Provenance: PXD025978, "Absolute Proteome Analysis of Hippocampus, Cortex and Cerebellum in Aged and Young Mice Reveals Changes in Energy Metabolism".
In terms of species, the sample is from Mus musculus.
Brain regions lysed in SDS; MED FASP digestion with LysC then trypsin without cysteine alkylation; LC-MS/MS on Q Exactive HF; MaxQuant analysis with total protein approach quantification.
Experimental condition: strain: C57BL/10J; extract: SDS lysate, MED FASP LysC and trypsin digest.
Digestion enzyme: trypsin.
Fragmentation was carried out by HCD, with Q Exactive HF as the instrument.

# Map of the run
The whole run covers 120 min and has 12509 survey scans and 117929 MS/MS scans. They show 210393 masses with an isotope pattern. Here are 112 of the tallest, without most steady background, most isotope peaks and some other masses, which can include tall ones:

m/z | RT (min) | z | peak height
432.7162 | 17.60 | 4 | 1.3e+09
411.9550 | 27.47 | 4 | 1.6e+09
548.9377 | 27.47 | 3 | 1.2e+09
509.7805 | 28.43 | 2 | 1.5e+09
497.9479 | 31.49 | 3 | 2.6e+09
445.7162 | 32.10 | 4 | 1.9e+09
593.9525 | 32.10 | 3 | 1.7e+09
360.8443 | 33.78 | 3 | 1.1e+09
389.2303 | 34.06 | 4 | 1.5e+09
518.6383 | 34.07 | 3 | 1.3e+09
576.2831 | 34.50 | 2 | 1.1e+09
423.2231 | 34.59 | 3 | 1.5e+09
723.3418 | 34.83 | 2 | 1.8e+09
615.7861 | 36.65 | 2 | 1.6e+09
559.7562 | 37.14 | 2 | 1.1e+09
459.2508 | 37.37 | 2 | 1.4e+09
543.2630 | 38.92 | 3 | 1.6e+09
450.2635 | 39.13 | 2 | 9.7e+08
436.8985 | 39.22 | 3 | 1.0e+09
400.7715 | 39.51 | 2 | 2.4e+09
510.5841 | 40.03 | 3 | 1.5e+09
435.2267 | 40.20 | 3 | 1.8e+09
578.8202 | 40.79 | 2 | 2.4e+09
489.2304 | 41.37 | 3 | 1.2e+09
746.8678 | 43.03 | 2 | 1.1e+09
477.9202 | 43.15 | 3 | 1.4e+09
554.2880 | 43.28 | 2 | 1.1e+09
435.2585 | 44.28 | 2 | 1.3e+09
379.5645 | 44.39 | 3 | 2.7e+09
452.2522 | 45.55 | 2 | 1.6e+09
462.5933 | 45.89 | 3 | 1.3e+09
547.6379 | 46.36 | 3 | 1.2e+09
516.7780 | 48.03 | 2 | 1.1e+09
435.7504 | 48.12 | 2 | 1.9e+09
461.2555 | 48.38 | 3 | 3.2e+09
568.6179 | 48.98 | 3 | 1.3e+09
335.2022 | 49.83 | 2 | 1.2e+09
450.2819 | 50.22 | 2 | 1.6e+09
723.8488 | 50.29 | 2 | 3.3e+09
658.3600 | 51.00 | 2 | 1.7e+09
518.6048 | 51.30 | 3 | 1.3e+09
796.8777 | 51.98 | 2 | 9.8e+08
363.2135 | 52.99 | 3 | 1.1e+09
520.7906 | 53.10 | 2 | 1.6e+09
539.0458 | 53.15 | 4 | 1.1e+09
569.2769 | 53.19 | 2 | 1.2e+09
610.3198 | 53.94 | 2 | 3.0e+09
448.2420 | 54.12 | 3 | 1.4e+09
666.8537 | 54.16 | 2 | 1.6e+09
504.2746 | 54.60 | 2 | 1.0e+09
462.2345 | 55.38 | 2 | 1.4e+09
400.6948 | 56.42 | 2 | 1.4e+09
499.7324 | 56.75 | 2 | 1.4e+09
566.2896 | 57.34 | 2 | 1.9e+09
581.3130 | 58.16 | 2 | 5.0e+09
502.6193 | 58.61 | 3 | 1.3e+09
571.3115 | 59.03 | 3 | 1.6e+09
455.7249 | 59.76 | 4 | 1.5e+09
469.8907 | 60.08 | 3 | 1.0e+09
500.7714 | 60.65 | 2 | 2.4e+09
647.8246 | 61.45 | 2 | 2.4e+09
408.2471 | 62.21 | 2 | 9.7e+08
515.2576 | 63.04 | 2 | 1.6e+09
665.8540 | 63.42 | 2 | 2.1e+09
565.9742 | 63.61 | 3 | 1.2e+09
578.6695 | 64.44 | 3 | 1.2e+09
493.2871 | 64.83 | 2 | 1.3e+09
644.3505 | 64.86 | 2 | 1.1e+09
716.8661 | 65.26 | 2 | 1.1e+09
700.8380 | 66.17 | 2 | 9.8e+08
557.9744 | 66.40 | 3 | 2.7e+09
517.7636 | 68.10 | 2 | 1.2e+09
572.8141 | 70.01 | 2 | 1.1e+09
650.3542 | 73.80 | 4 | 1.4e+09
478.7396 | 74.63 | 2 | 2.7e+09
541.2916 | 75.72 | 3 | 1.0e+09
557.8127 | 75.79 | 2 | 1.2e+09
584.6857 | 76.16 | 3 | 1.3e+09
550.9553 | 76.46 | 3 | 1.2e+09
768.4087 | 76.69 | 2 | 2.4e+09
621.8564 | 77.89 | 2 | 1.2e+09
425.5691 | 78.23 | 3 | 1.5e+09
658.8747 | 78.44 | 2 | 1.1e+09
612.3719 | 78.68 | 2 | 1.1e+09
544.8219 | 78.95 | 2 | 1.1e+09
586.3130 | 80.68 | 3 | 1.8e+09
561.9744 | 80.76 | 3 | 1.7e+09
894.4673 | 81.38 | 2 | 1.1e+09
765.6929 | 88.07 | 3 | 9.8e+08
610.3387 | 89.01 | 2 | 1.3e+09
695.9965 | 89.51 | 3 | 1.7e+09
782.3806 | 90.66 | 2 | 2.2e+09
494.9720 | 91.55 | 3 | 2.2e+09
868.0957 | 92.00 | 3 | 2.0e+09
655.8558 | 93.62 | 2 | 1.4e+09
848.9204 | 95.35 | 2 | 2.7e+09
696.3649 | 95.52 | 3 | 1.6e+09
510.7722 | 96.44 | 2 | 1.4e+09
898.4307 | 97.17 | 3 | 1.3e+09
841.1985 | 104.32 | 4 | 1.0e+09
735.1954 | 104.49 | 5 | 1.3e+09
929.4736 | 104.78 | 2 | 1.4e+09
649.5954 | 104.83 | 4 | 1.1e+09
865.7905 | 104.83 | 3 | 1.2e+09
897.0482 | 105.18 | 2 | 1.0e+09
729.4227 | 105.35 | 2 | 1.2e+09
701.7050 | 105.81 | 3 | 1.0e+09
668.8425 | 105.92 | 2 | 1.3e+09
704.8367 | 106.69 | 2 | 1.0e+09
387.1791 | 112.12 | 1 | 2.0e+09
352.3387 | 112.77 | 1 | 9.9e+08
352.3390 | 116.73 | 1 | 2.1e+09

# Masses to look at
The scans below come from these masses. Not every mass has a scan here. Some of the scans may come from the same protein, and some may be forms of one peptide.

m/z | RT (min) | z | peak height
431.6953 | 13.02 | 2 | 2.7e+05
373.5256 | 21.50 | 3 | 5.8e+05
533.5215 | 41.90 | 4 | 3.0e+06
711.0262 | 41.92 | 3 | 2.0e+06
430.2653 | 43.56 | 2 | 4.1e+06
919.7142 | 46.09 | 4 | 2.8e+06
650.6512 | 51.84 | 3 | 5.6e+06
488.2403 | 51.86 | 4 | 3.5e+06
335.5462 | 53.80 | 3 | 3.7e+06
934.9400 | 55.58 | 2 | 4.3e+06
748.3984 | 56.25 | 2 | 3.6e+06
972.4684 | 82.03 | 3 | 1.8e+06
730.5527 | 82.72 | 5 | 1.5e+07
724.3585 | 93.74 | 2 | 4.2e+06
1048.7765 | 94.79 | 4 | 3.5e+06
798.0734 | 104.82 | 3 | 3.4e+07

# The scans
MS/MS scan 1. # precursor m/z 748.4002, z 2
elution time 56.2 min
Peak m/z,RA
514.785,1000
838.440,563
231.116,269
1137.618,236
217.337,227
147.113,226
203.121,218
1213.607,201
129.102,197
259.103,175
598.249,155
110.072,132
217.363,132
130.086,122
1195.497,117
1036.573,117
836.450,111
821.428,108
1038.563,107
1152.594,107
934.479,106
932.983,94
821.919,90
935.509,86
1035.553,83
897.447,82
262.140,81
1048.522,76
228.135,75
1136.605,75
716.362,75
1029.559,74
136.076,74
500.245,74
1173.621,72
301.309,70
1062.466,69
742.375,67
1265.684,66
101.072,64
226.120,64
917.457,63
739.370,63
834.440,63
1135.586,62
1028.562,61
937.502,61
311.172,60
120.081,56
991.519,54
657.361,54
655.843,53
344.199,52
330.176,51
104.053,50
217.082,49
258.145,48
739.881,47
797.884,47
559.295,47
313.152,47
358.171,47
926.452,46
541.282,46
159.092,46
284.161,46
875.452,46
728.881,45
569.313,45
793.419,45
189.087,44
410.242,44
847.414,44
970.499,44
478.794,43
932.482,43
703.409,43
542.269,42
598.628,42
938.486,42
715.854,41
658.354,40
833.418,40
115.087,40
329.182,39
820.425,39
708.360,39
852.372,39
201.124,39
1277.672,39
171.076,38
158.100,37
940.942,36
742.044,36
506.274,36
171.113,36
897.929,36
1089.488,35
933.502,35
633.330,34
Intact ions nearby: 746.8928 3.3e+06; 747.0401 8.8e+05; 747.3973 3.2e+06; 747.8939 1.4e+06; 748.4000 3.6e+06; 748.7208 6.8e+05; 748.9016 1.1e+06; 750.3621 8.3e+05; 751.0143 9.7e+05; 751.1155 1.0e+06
Annotated peaks:
m/z 101.072: Imm-Q
m/z 104.053: Imm-M
m/z 110.072: Imm-H
m/z 129.102: y1-18
m/z 130.086: y1-17
m/z 147.113: y1
m/z 203.121: a2
m/z 231.116: b2
m/z 258.145: y2-18
m/z 311.172: int INT-18
m/z 329.182: int INT
m/z 344.199: b3
m/z 500.245: y4
m/z 541.282: b5-18
m/z 542.269: b5-17
m/z 559.295: b5
m/z 658.354: b6
m/z 739.881: p-17^2+
m/z 820.425: y7-18
m/z 838.440: y7
m/z 937.502: y8
m/z 1038.563: y9
m/z 1135.586: y10-17
m/z 1152.594: y10
m/z 1265.684: y11
Candidate: MVINTVPQLHSEK
Est. probability: 0.99
Not ruled out: n/a
Source protein: Semaphorin-4D (Sema4d, O09126)

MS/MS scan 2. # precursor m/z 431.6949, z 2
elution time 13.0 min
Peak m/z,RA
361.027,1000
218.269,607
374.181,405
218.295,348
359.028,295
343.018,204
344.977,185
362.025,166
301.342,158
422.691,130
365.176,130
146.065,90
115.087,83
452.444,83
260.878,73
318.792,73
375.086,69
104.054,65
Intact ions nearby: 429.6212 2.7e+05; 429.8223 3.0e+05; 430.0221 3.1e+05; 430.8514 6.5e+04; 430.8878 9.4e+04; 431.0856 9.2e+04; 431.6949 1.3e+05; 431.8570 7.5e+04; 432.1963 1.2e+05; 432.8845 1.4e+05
Annotated peaks: nothing assigned
Candidate: unknown

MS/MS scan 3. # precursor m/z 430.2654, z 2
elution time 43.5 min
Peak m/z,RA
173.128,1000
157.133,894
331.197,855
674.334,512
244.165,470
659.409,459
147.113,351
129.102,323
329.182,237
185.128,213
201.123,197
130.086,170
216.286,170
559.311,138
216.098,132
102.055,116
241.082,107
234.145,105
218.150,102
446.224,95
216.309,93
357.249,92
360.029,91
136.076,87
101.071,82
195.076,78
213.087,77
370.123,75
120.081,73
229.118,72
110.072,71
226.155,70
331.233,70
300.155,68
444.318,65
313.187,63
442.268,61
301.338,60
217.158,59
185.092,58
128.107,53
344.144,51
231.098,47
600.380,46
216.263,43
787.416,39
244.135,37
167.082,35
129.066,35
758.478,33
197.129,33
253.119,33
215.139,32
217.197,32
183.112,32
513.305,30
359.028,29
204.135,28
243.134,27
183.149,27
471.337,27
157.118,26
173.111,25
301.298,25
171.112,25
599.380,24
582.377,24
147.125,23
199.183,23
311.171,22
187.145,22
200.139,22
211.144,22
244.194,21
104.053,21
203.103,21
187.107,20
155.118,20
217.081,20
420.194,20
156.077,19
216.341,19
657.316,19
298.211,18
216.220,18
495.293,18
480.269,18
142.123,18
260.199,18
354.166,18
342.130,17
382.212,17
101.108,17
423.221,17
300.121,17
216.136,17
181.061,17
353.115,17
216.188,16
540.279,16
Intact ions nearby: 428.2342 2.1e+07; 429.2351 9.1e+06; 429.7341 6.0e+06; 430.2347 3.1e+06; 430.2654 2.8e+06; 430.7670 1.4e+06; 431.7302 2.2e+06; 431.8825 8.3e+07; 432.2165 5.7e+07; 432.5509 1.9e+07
Annotated peaks:
m/z 101.071: Imm-Q
m/z 101.108: Imm-K
m/z 129.102: y1-18
m/z 130.086: y1-17
m/z 147.113: y1
m/z 173.128: a2
m/z 183.112: b2-18
m/z 200.139: y2-18
m/z 201.123: b2
m/z 218.150: y2
m/z 298.211: int LLA
m/z 311.171: int SQL-18
m/z 329.182: int SQL
m/z 331.233: y3
m/z 442.268: int SQLL
m/z 444.318: y4
m/z 659.409: y6
m/z 758.478: y7
Candidate: TVSQLLAK
Est. probability: 0.99
Not ruled out: n/a
Source protein: Semaphorin-4D (Sema4d, O09126)
Likely co-fragmented peptide: ALDLDPSK [z=2] - b2 185.128, y2 234.145, b3 300.155, y3 331.197, y4 446.224, y5 559.311, y6 674.334, y7 787.416

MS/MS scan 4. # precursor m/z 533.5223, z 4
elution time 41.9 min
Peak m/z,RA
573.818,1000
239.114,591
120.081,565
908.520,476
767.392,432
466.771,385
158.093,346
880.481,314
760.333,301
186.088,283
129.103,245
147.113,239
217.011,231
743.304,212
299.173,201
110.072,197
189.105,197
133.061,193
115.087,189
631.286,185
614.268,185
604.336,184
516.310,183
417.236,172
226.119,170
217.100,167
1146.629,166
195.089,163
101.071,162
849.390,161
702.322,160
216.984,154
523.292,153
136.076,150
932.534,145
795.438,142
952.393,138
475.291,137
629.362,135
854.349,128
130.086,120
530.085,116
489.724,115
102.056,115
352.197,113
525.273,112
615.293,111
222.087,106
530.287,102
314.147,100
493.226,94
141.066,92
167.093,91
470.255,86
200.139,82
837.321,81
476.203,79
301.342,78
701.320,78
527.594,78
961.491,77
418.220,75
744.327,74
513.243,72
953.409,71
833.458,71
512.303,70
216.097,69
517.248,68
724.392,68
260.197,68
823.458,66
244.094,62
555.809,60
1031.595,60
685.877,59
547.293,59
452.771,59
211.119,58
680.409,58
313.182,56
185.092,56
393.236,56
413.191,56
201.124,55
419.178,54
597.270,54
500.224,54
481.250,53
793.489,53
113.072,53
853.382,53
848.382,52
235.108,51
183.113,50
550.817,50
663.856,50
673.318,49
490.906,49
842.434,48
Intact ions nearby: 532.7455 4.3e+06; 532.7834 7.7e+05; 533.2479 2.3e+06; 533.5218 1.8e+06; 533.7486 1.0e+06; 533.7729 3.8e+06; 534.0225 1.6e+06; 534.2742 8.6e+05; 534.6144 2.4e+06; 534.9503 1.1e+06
Annotated peaks:
m/z 101.071: Imm-Q
m/z 102.056: Imm-E
m/z 110.072: Imm-H
m/z 133.061: y1
m/z 211.119: a2
m/z 239.114: b2
m/z 352.197: b3
m/z 417.236: b7^2+
m/z 466.771: b8^2+
m/z 493.226: y8^2+
m/z 500.224: y4-17
m/z 516.310: b9^2+
m/z 517.248: y4
m/z 573.818: b10^2+
m/z 614.268: y5-17
m/z 631.286: y5
m/z 743.304: y6-17
m/z 760.333: y6
m/z 833.458: b7
m/z 932.534: b8
m/z 1031.595: b9
m/z 1146.629: b10
Candidate: THLDRPLVVDPQENRNNN
Est. probability: 0.99
Not ruled out: n/a
Source protein: Voltage-dependent P/Q-type calcium channel subunit alpha-1A (Cacna1a, P97445)

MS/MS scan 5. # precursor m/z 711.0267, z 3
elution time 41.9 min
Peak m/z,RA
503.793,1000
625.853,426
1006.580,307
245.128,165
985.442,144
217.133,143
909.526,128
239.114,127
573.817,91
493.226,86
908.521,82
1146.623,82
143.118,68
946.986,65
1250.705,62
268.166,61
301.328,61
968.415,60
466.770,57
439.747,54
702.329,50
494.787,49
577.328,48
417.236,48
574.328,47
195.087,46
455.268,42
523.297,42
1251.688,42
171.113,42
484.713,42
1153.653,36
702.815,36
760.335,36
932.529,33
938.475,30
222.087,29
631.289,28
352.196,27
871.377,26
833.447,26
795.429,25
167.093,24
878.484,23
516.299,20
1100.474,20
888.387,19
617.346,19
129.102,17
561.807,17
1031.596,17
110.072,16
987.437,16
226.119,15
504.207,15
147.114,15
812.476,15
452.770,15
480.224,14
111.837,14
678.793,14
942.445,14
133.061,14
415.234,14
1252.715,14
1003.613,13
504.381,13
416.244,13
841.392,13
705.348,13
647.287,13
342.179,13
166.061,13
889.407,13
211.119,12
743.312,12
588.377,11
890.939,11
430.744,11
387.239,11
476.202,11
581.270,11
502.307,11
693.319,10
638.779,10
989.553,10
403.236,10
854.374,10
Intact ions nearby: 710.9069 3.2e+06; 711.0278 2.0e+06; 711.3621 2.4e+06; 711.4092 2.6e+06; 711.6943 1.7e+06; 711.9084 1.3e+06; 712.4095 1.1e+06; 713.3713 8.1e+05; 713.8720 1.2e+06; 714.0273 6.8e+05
The same neutral mass as scan 4, at another charge and at about the same time. Shared peaks include scan 4's b9, b9^2+, b10, b10^2+, y1, y5, y6 and y8^2+.
Annotated peaks:
m/z 110.072: Imm-H
m/z 133.061: y1
m/z 211.119: a2
m/z 239.114: b2
m/z 352.196: b3
m/z 417.236: b7^2+
m/z 466.770: b8^2+
m/z 484.713: y8-17^2+
m/z 493.226: y8^2+
m/z 516.299: b9^2+
m/z 573.817: b10^2+
m/z 631.289: y5
m/z 705.348: p-17^3+
m/z 743.312: y6-17
m/z 760.335: y6
m/z 871.377: y7-17
m/z 888.387: y7
m/z 932.529: b8
m/z 938.475: y16-17^2+
m/z 946.986: y16^2+
m/z 968.415: y8-17
m/z 985.442: y8
m/z 1031.596: b9
m/z 1100.474: y9
m/z 1146.623: b10
Candidate: THLDRPLVVDPQENRNNN
Est. probability: 0.99
Not ruled out: n/a
Source protein: Voltage-dependent P/Q-type calcium channel subunit alpha-1A (Cacna1a, P97445)

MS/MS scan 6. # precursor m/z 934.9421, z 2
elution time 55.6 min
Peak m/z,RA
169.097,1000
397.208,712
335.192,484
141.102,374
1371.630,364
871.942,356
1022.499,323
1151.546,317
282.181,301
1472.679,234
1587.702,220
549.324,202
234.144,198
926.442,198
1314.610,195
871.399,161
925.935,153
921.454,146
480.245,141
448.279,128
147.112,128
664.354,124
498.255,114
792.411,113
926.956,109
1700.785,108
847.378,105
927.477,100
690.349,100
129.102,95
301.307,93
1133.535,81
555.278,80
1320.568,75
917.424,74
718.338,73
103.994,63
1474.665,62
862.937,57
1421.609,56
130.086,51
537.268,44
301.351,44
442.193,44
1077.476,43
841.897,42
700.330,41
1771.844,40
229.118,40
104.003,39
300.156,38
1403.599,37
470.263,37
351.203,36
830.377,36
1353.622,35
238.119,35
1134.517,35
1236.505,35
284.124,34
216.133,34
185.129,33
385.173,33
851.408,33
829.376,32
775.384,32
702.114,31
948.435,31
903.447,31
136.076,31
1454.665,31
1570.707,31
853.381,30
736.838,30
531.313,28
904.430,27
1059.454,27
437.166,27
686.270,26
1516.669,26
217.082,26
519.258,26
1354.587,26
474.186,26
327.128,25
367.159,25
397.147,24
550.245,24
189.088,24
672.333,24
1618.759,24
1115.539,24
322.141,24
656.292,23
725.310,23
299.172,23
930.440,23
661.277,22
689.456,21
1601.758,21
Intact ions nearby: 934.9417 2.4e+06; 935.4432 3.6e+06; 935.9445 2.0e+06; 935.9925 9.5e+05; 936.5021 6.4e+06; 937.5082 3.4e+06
Annotated peaks:
m/z 129.102: y1-18
m/z 130.086: y1-17
m/z 136.076: Imm-Y
m/z 141.102: a2
m/z 147.112: y1
m/z 169.097: b2
m/z 185.129: int AL
m/z 189.088: int TS
m/z 216.133: y2-18
m/z 217.082: int DT
m/z 229.118: int LD
m/z 234.144: y2
m/z 282.181: b3
m/z 300.156: int ALD
m/z 322.141: int TGY
m/z 335.192: y3
m/z 397.208: b4
m/z 437.166: int DTGY
m/z 448.279: y4
m/z 470.263: a5
m/z 474.186: int TEQD
m/z 480.245: b5-18
m/z 498.255: b5
m/z 531.313: y5-18
m/z 537.268: b6-18
m/z 549.324: y5
m/z 555.278: b6
m/z 664.354: y6
m/z 690.349: a7
m/z 700.330: b7-18
m/z 718.338: b7
m/z 736.838: y13^2+
m/z 775.384: y7-17
m/z 792.411: y7
m/z 829.376: b8-18
m/z 841.897: y15-18^2+
m/z 847.378: b8
m/z 903.447: y8-18
m/z 904.430: y8-17
m/z 921.454: y8
m/z 925.935: p-18^2+
m/z 926.442: p-18^2+ 13C
m/z 948.435: b9
m/z 1022.499: y9
m/z 1059.454: b10-18
m/z 1077.476: b10
m/z 1133.535: y10-18
m/z 1134.517: y10-17
m/z 1151.546: y10
m/z 1314.610: y11
m/z 1320.568: b12
m/z 1353.622: y12-18
m/z 1354.587: y12-17
m/z 1371.630: y12
m/z 1403.599: b13-18
m/z 1421.609: b13
m/z 1454.665: y13-18
m/z 1472.679: y13
m/z 1516.669: b14-18
m/z 1587.702: y14
m/z 1700.785: y15
m/z 1771.844: y16
Candidate: PALDTGYETEQDTITSK
Est. probability: 0.99
Not ruled out: n/a
Source protein: Semaphorin-4D (Sema4d, O09126)

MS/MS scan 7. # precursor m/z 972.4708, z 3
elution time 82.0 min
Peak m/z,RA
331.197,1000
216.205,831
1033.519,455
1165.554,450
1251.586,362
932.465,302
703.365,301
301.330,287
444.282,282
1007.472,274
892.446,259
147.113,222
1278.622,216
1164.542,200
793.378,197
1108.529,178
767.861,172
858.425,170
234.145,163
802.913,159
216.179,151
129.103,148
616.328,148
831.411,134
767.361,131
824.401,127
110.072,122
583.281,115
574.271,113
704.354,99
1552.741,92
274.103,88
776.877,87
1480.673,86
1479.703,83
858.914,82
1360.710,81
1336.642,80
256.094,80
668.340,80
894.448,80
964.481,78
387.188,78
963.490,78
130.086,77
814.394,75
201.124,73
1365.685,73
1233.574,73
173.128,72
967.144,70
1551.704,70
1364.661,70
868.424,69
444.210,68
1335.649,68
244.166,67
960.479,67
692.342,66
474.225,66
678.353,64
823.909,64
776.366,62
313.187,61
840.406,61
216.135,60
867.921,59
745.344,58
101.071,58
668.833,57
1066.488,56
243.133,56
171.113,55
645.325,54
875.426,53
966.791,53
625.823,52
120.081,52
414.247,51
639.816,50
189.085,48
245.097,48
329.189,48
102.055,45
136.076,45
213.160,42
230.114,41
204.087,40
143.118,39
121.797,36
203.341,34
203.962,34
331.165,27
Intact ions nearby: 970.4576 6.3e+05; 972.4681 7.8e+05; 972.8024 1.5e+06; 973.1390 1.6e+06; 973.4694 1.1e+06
Annotated peaks:
m/z 101.071: Imm-Q
m/z 129.103: y1-18
m/z 130.086: y1-17
m/z 136.076: Imm-Y
m/z 143.118: int LG-28
m/z 147.113: y1
m/z 171.113: int LG
m/z 173.128: a2
m/z 201.124: b2
m/z 216.135: y2-18
m/z 230.114: int TQ
m/z 234.145: y2
m/z 256.094: int DTG-18
m/z 274.103: int DTG
m/z 313.187: y3-18
m/z 331.165: b6-17^2+
m/z 331.197: y3
m/z 387.188: int DTGL
m/z 414.247: b4
m/z 444.282: y4
m/z 574.271: b11-18^2+
m/z 583.281: b11^2+
m/z 616.328: y6
m/z 639.816: b12^2+
m/z 668.340: b13^2+
m/z 678.353: b6
m/z 703.365: y7
m/z 767.361: b15-18^2+
m/z 767.861: b15-17^2+
m/z 776.366: b15^2+
m/z 793.378: b7
m/z 814.394: y8-17
m/z 823.909: b16-18^2+
m/z 824.401: b16-17^2+
m/z 831.411: y8
m/z 867.921: b17-17^2+
m/z 868.424: b17-17^2+ 13C
m/z 875.426: b8-17
m/z 892.446: b8
m/z 932.465: y9
m/z 966.791: p-17^3+
m/z 1007.472: b9
m/z 1033.519: y10
m/z 1108.529: b10
m/z 1164.542: y11
m/z 1165.554: b11
m/z 1233.574: y12-18
m/z 1251.586: y12
m/z 1278.622: b12
m/z 1335.649: b13
m/z 1336.642: b13 13C
m/z 1364.661: y13
m/z 1479.703: y14
m/z 1551.704: b15
Candidate: SLGRYTDVDTGLGTDLSMTTQSGDLPSK
Est. probability: 0.99
Not ruled out: n/a
Source protein: Voltage-dependent P/Q-type calcium channel subunit alpha-1A (Cacna1a, P97445)

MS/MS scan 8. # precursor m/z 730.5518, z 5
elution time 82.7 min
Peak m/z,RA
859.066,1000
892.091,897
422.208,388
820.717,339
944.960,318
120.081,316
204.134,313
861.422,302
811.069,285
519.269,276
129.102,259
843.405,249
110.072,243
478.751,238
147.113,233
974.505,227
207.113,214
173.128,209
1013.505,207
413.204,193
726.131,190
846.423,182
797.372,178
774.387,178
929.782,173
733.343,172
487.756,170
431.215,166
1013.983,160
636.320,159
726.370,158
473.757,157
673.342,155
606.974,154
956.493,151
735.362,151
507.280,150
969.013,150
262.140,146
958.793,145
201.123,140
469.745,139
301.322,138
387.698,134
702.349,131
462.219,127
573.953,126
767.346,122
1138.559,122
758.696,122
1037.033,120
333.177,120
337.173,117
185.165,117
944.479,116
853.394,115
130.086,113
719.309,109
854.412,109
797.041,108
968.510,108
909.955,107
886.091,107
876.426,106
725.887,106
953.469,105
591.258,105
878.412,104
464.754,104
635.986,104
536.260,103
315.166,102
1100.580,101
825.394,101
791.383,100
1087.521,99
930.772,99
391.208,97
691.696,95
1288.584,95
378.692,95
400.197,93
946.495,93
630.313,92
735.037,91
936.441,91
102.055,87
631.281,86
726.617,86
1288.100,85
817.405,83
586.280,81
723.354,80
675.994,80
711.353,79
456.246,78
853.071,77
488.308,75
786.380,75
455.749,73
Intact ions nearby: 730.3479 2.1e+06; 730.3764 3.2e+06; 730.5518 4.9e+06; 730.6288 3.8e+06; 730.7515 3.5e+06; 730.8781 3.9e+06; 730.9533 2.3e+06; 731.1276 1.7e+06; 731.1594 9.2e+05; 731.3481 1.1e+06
Annotated peaks:
m/z 102.055: Imm-E
m/z 110.072: Imm-H
m/z 120.081: Imm-F
m/z 129.102: y1-18
m/z 130.086: y1-17
m/z 147.113: y1
m/z 173.128: int SL-28
m/z 201.123: int SL
m/z 204.134: y2
m/z 207.113: a2
m/z 315.166: y3-18
m/z 333.177: y3
m/z 337.173: b6^2+
m/z 378.692: b7-18^2+
m/z 387.698: b7^2+
m/z 391.208: b3
m/z 422.208: b8-18^2+
m/z 431.215: b8^2+
m/z 456.246: int PGTSL
m/z 462.219: y4
m/z 478.751: b9-18^2+
m/z 487.756: b9^2+
m/z 519.269: b4
m/z 591.258: y5
m/z 630.313: b12^2+
m/z 673.342: b6
m/z 675.994: y17^3+
m/z 758.696: y19^3+
m/z 774.387: b7
m/z 791.383: y7
m/z 797.041: y20^3+
m/z 797.372: y20^3+ 13C
m/z 820.717: y21^3+
m/z 843.405: b8-18
m/z 859.066: y22^3+
m/z 861.422: b8
m/z 876.426: y15^2+
m/z 878.412: y8
m/z 892.091: y23^3+
m/z 929.782: y24^3+
m/z 936.441: y16-17^2+
m/z 944.960: y16^2+
m/z 956.493: b9-18
m/z 958.793: y25^3+
m/z 974.505: b9
m/z 1138.559: y10
m/z 1288.100: y22^2+
Candidate: SFRQPGTSLVDADTFHHQVRDDIFSSLEEEGK with an M+1 precursor
Est. probability: 0.95
Not ruled out: n/a
Source protein: Emerin (Emd, O08579)

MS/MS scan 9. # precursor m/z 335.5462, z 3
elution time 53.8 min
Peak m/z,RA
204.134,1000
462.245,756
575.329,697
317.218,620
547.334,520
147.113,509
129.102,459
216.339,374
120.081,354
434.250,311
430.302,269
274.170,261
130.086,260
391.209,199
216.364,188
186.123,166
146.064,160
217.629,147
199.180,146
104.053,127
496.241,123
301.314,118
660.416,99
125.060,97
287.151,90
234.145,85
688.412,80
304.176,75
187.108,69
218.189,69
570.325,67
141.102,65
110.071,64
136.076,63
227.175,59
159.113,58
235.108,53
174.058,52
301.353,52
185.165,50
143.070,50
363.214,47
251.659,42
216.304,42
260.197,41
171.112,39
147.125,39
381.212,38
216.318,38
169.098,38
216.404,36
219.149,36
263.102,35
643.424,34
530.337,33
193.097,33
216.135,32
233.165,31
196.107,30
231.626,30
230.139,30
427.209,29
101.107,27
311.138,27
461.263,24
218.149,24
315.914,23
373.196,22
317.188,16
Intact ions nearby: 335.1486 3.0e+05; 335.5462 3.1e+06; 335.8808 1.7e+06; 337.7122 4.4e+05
Annotated peaks:
m/z 101.107: Imm-K
m/z 120.081: Imm-F
m/z 129.102: y1-18
m/z 130.086: y1-17
m/z 147.113: y1
m/z 159.113: y3^2+
m/z 171.112: int LG
m/z 186.123: y2-18
m/z 187.108: y2-17
m/z 196.107: b3^2+
m/z 199.180: int LL-28
m/z 204.134: y2
m/z 227.175: int LL
m/z 231.626: b4^2+
m/z 287.151: b2-17
m/z 304.176: b2
m/z 317.218: y3
m/z 363.214: a3
m/z 373.196: b3-18
m/z 391.209: b3
m/z 430.302: y4
m/z 434.250: a4
m/z 462.245: b4
m/z 547.334: a5
m/z 575.329: b5
m/z 660.416: a6
m/z 688.412: b6
Candidate: FRSALLLGK
Est. probability: 0.99
Not ruled out: n/a
Source protein: Semaphorin-4D (Sema4d, O09126)

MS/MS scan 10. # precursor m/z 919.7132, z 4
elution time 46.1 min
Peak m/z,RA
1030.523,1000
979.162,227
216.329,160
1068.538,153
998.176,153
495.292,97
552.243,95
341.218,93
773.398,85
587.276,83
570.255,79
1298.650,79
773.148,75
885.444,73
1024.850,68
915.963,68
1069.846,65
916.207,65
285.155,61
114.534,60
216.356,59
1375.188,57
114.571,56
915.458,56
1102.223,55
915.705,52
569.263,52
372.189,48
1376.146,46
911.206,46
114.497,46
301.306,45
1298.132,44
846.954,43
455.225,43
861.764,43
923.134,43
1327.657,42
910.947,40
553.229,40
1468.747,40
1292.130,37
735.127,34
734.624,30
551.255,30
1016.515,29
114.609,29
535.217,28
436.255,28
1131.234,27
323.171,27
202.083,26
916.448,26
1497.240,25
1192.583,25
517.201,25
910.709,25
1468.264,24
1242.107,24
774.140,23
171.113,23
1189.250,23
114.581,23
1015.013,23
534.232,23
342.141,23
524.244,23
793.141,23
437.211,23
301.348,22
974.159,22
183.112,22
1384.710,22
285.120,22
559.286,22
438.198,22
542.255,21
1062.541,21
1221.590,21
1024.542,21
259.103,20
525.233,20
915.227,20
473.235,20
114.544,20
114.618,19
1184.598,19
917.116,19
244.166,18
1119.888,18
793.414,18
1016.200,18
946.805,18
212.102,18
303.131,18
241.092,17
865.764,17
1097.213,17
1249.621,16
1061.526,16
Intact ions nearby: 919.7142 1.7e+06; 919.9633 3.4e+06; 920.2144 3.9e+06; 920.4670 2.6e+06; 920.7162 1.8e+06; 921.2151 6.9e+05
Annotated peaks:
m/z 171.113: b2
m/z 202.083: int NS
m/z 212.102: int NP
m/z 241.092: int GNS-18
m/z 244.166: y2
m/z 259.103: int GNS
m/z 285.120: int NST-18
m/z 285.155: b3
m/z 303.131: int NST
m/z 323.171: int PGPA
m/z 341.218: y3
m/z 372.189: b4
m/z 436.255: int PGPAL
m/z 455.225: b5-18
m/z 473.235: b5
m/z 495.292: y5
m/z 559.286: a6
m/z 569.263: b6-18
m/z 570.255: b6-17
m/z 587.276: b6
m/z 793.414: y8
m/z 861.764: y25^3+
m/z 885.444: y26^3+
m/z 915.458: p-17^4+
m/z 915.705: p-17^4+ 13C
m/z 915.963: p-17^4+ 13C2
m/z 916.207: p-17^4+ 13C3
m/z 923.134: y27^3+
m/z 946.805: y28^3+
m/z 979.162: y29^3+
m/z 998.176: y30^3+
m/z 1015.013: y20^2+
m/z 1030.523: y31^3+
m/z 1061.526: y11
m/z 1068.538: y32^3+
m/z 1102.223: y33^3+
m/z 1131.234: y34^3+
m/z 1184.598: y23^2+
m/z 1292.130: y25^2+
m/z 1327.657: y26^2+
m/z 1375.188: y27-18^2+
m/z 1468.264: y29^2+
Candidate: IGNSTNPGPALATNPQNAASRRTPNNPGNPSNPGPPK
Est. probability: 0.99
Not ruled out: n/a
Source protein: Voltage-dependent P/Q-type calcium channel subunit alpha-1A (Cacna1a, P97445)

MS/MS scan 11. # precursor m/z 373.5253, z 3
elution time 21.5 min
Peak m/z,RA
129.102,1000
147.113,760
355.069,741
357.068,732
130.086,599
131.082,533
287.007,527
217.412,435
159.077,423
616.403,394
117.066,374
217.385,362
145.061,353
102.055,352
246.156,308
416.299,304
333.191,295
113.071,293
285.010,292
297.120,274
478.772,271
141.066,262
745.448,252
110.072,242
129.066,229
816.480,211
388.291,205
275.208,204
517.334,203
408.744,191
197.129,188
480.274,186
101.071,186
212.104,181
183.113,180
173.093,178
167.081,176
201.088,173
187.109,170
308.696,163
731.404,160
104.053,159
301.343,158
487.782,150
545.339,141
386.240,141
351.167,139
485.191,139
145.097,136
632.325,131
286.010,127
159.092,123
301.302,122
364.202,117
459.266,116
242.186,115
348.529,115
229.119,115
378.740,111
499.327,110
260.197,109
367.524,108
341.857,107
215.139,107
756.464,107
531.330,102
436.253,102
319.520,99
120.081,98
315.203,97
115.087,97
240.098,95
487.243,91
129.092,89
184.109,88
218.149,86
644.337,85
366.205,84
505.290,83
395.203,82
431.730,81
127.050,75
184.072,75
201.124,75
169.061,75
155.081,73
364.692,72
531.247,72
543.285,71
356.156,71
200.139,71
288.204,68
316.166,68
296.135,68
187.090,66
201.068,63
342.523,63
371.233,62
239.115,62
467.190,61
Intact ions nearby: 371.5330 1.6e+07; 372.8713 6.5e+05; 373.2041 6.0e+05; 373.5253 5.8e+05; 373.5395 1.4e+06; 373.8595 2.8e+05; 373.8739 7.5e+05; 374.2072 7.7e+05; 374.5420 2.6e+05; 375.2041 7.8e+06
Annotated peaks:
m/z 101.071: a1
m/z 102.055: Imm-E
m/z 104.053: Imm-M
m/z 129.102: y1-18
m/z 130.086: y1-17
m/z 147.113: y1
m/z 200.139: y3-17^2+
m/z 239.115: b2-18
m/z 240.098: b2-17
m/z 308.696: y5^2+
m/z 366.205: y6^2+
m/z 367.524: p-18^3+
m/z 416.299: y3
m/z 431.730: y7^2+
m/z 487.243: y8-17^2+
m/z 545.339: y4
m/z 731.404: y6
Candidate: QQMDAELRK
Est. probability: 0.85
Not ruled out: QQMDAERLK, probability 0.05
Source protein: Voltage-dependent P/Q-type calcium channel subunit alpha-1A (Cacna1a, P97445)

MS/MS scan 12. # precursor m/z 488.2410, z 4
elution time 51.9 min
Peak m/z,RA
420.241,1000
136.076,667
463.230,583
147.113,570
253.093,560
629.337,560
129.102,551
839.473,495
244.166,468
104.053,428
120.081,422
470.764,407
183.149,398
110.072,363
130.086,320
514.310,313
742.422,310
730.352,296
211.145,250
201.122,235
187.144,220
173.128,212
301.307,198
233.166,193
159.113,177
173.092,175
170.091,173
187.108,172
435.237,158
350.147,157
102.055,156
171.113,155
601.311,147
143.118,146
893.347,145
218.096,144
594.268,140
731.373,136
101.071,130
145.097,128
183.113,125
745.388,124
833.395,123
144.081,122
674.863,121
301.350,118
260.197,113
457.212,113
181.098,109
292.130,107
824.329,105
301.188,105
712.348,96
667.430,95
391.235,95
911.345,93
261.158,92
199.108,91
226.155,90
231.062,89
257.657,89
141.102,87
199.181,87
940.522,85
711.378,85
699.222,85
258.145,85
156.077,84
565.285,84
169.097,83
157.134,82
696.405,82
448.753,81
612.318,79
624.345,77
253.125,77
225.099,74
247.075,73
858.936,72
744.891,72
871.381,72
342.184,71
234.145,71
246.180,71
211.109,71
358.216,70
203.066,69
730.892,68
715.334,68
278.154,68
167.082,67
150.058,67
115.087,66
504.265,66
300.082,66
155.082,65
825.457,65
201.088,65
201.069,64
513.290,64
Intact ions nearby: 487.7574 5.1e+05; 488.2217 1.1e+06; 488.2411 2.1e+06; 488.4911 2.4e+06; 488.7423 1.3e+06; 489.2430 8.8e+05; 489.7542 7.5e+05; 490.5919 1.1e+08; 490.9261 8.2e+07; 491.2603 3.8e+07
Annotated peaks:
m/z 104.053: Imm-M
m/z 110.072: Imm-H
m/z 129.102: y1-18
m/z 130.086: y1-17
m/z 147.113: y1
m/z 159.113: int SV-28
m/z 169.097: int SV-18
m/z 171.113: int TP-28
m/z 173.128: int VT-28
m/z 181.098: int TP-18
m/z 183.113: int VT-18
m/z 183.149: int PL-28
m/z 187.108: int SV
m/z 199.108: int TP
m/z 201.122: int VT
m/z 203.066: int DS
m/z 211.145: int PL
m/z 225.099: a2
m/z 226.155: y2-18
m/z 231.062: int DD
m/z 244.166: y2
m/z 247.075: int MD
m/z 253.093: b2
m/z 257.657: y4^2+
m/z 342.184: int PLM
m/z 350.147: b3
m/z 420.241: y7^2+
m/z 435.237: a4
m/z 457.212: int PLMD
m/z 463.230: b4
m/z 470.764: y8^2+
m/z 514.310: y4
m/z 594.268: b5
m/z 629.337: y5
m/z 742.422: y6
m/z 824.329: b7
m/z 839.473: y7
m/z 893.347: b8-18
m/z 940.522: y8
Candidate: DHPLMDDSVTPIDNRPK
Est. probability: 0.99
Not ruled out: n/a
Source protein: Semaphorin-4D (Sema4d, O09126)

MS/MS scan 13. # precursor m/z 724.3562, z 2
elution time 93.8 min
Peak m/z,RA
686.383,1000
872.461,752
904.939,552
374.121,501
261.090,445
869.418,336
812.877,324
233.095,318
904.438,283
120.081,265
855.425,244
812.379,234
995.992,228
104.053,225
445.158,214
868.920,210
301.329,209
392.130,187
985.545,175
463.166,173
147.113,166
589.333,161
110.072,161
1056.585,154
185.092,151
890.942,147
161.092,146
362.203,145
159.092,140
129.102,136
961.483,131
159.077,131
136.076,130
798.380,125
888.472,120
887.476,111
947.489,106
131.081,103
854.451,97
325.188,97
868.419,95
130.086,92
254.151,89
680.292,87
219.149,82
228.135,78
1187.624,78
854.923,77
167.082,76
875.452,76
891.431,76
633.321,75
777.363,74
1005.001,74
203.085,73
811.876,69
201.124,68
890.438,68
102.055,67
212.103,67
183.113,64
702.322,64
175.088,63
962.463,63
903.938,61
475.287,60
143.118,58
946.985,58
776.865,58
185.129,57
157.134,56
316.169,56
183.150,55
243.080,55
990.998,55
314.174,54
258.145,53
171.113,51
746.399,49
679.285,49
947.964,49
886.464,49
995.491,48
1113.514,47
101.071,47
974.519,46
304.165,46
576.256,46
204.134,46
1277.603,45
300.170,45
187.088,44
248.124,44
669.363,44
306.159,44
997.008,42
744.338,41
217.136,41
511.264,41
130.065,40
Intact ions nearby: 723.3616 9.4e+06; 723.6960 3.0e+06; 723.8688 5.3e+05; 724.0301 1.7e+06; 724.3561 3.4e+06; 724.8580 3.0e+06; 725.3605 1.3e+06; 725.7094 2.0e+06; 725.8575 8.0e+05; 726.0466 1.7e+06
Annotated peaks:
m/z 101.071: Imm-Q
m/z 102.055: a1
m/z 104.053: Imm-M
m/z 129.102: y1-18
m/z 130.086: y1-17
m/z 147.113: y1
m/z 157.134: int AI-28
m/z 159.092: Imm-W
m/z 183.113: int LS-18
m/z 185.129: int AI
m/z 201.124: int LS
m/z 203.085: int MA
m/z 212.103: int PN
m/z 228.135: int NL
m/z 233.095: a2
m/z 243.080: b2-18
m/z 258.145: y2-17
m/z 261.090: b2
m/z 300.170: int IW
m/z 316.169: int MAI
m/z 325.188: int PNL
m/z 362.203: y3
m/z 374.121: b3-18
m/z 392.130: b3
m/z 445.158: b4-18
m/z 463.166: b4
m/z 475.287: y4
m/z 511.264: int IWPN
m/z 576.256: b5
m/z 589.333: y5
m/z 669.363: y6-17
m/z 686.383: y6
m/z 854.451: y7-18
m/z 872.461: y7
m/z 985.545: y8
m/z 1056.585: y9
m/z 1187.624: y10
Candidate: EMMAIWPNLSQK
Est. probability: 0.99
Not ruled out: n/a
Source protein: Voltage-dependent P/Q-type calcium channel subunit alpha-1A (Cacna1a, P97445)

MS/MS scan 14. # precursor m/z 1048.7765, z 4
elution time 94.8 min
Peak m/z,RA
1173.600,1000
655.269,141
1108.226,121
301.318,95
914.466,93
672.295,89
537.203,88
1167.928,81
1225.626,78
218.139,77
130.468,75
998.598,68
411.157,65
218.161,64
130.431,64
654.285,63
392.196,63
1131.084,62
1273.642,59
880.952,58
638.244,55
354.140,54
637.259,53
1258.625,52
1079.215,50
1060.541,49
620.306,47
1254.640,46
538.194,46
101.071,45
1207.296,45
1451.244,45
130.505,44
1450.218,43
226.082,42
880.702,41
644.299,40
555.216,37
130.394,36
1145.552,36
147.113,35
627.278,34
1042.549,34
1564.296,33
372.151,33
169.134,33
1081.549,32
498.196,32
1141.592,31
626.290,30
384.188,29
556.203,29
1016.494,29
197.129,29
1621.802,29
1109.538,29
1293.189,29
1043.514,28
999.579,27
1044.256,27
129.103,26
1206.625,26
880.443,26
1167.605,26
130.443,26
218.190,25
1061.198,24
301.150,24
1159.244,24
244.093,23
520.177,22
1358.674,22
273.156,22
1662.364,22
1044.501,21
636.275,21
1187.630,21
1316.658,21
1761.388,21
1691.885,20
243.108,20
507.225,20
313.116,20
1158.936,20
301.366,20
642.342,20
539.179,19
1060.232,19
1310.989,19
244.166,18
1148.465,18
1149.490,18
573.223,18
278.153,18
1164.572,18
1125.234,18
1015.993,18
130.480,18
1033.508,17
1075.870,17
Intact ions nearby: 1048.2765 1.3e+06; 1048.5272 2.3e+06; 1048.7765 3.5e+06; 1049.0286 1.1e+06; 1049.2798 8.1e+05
Annotated peaks:
m/z 101.071: Imm-Q
m/z 129.103: y1-18
m/z 147.113: y1
m/z 169.134: int VP-28
m/z 197.129: int VP
m/z 226.082: b2-18
m/z 243.108: int NQ
m/z 244.093: b2
m/z 278.153: y2
m/z 301.150: int GSGV
m/z 354.140: b3-18
m/z 372.151: b3
m/z 392.196: y3
m/z 411.157: b4-18
m/z 498.196: b5-18
m/z 507.225: y4
m/z 555.216: b6-18
m/z 556.203: b6-17
m/z 573.223: b6
m/z 620.306: y5
m/z 644.299: a7
m/z 654.285: b7-18
m/z 655.269: b7-17
m/z 672.295: b7
m/z 914.466: y16^2+
m/z 1060.541: b21^2+
m/z 1079.215: y29^3+
m/z 1108.226: y30^3+
m/z 1145.552: y10
m/z 1173.600: y32^3+
m/z 1206.625: y33^3+
m/z 1225.626: y34^3+
m/z 1254.640: y35^3+
m/z 1258.625: y11
m/z 1273.642: y36^3+
Candidate: ENQGSGVPVSGPNLSTTRPIQQDLGRQDLPLAEDLDNMK with an M+2 precursor
Est. probability: 0.85
Not ruled out: n/a
Source protein: Voltage-dependent P/Q-type calcium channel subunit alpha-1A (Cacna1a, P97445)

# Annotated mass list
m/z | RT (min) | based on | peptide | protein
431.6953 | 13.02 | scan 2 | unlabelled | -
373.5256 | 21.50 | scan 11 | QQMDAELRK | Cacna1a
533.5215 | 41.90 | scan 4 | THLDRPLVVDPQENRNNN | Cacna1a
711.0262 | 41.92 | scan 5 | THLDRPLVVDPQENRNNN | Cacna1a
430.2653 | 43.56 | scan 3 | TVSQLLAK | Sema4d
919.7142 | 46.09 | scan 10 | IGNSTNPGPALATNPQNAASRRTPNNPGNPSNPGPPK | Cacna1a
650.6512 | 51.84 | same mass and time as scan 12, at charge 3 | DHPLMDDSVTPIDNRPK | Sema4d
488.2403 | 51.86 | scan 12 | DHPLMDDSVTPIDNRPK | Sema4d
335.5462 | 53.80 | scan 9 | FRSALLLGK | Sema4d
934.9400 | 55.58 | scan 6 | PALDTGYETEQDTITSK | Sema4d
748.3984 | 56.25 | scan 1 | MVINTVPQLHSEK | Sema4d
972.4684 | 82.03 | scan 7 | SLGRYTDVDTGLGTDLSMTTQSGDLPSK | Cacna1a
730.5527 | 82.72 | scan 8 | SFRQPGTSLVDADTFHHQVRDDIFSSLEEEGK with an M+1 precursor | Emd
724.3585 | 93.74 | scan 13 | EMMAIWPNLSQK | Cacna1a
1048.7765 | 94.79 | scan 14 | ENQGSGVPVSGPNLSTTRPIQQDLGRQDLPLAEDLDNMK with an M+2 precursor | Cacna1a
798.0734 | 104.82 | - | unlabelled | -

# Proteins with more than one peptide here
- Scans 1, 3, 6, 9 and 12: 5 peptides of Semaphorin-4D (Sema4d, O09126). These scans cover residues 396-412, 634-641, 711-723, 766-774 and 808-824 of its 861 residues.
- Scans 4, 5, 7, 10, 11, 13 and 14: 6 peptides of Voltage-dependent P/Q-type calcium channel subunit alpha-1A (Cacna1a, P97445). These scans cover residues 818-835, 989-1027, 1055-1091, 1868-1888 and 2118-2145 of its 2368 residues.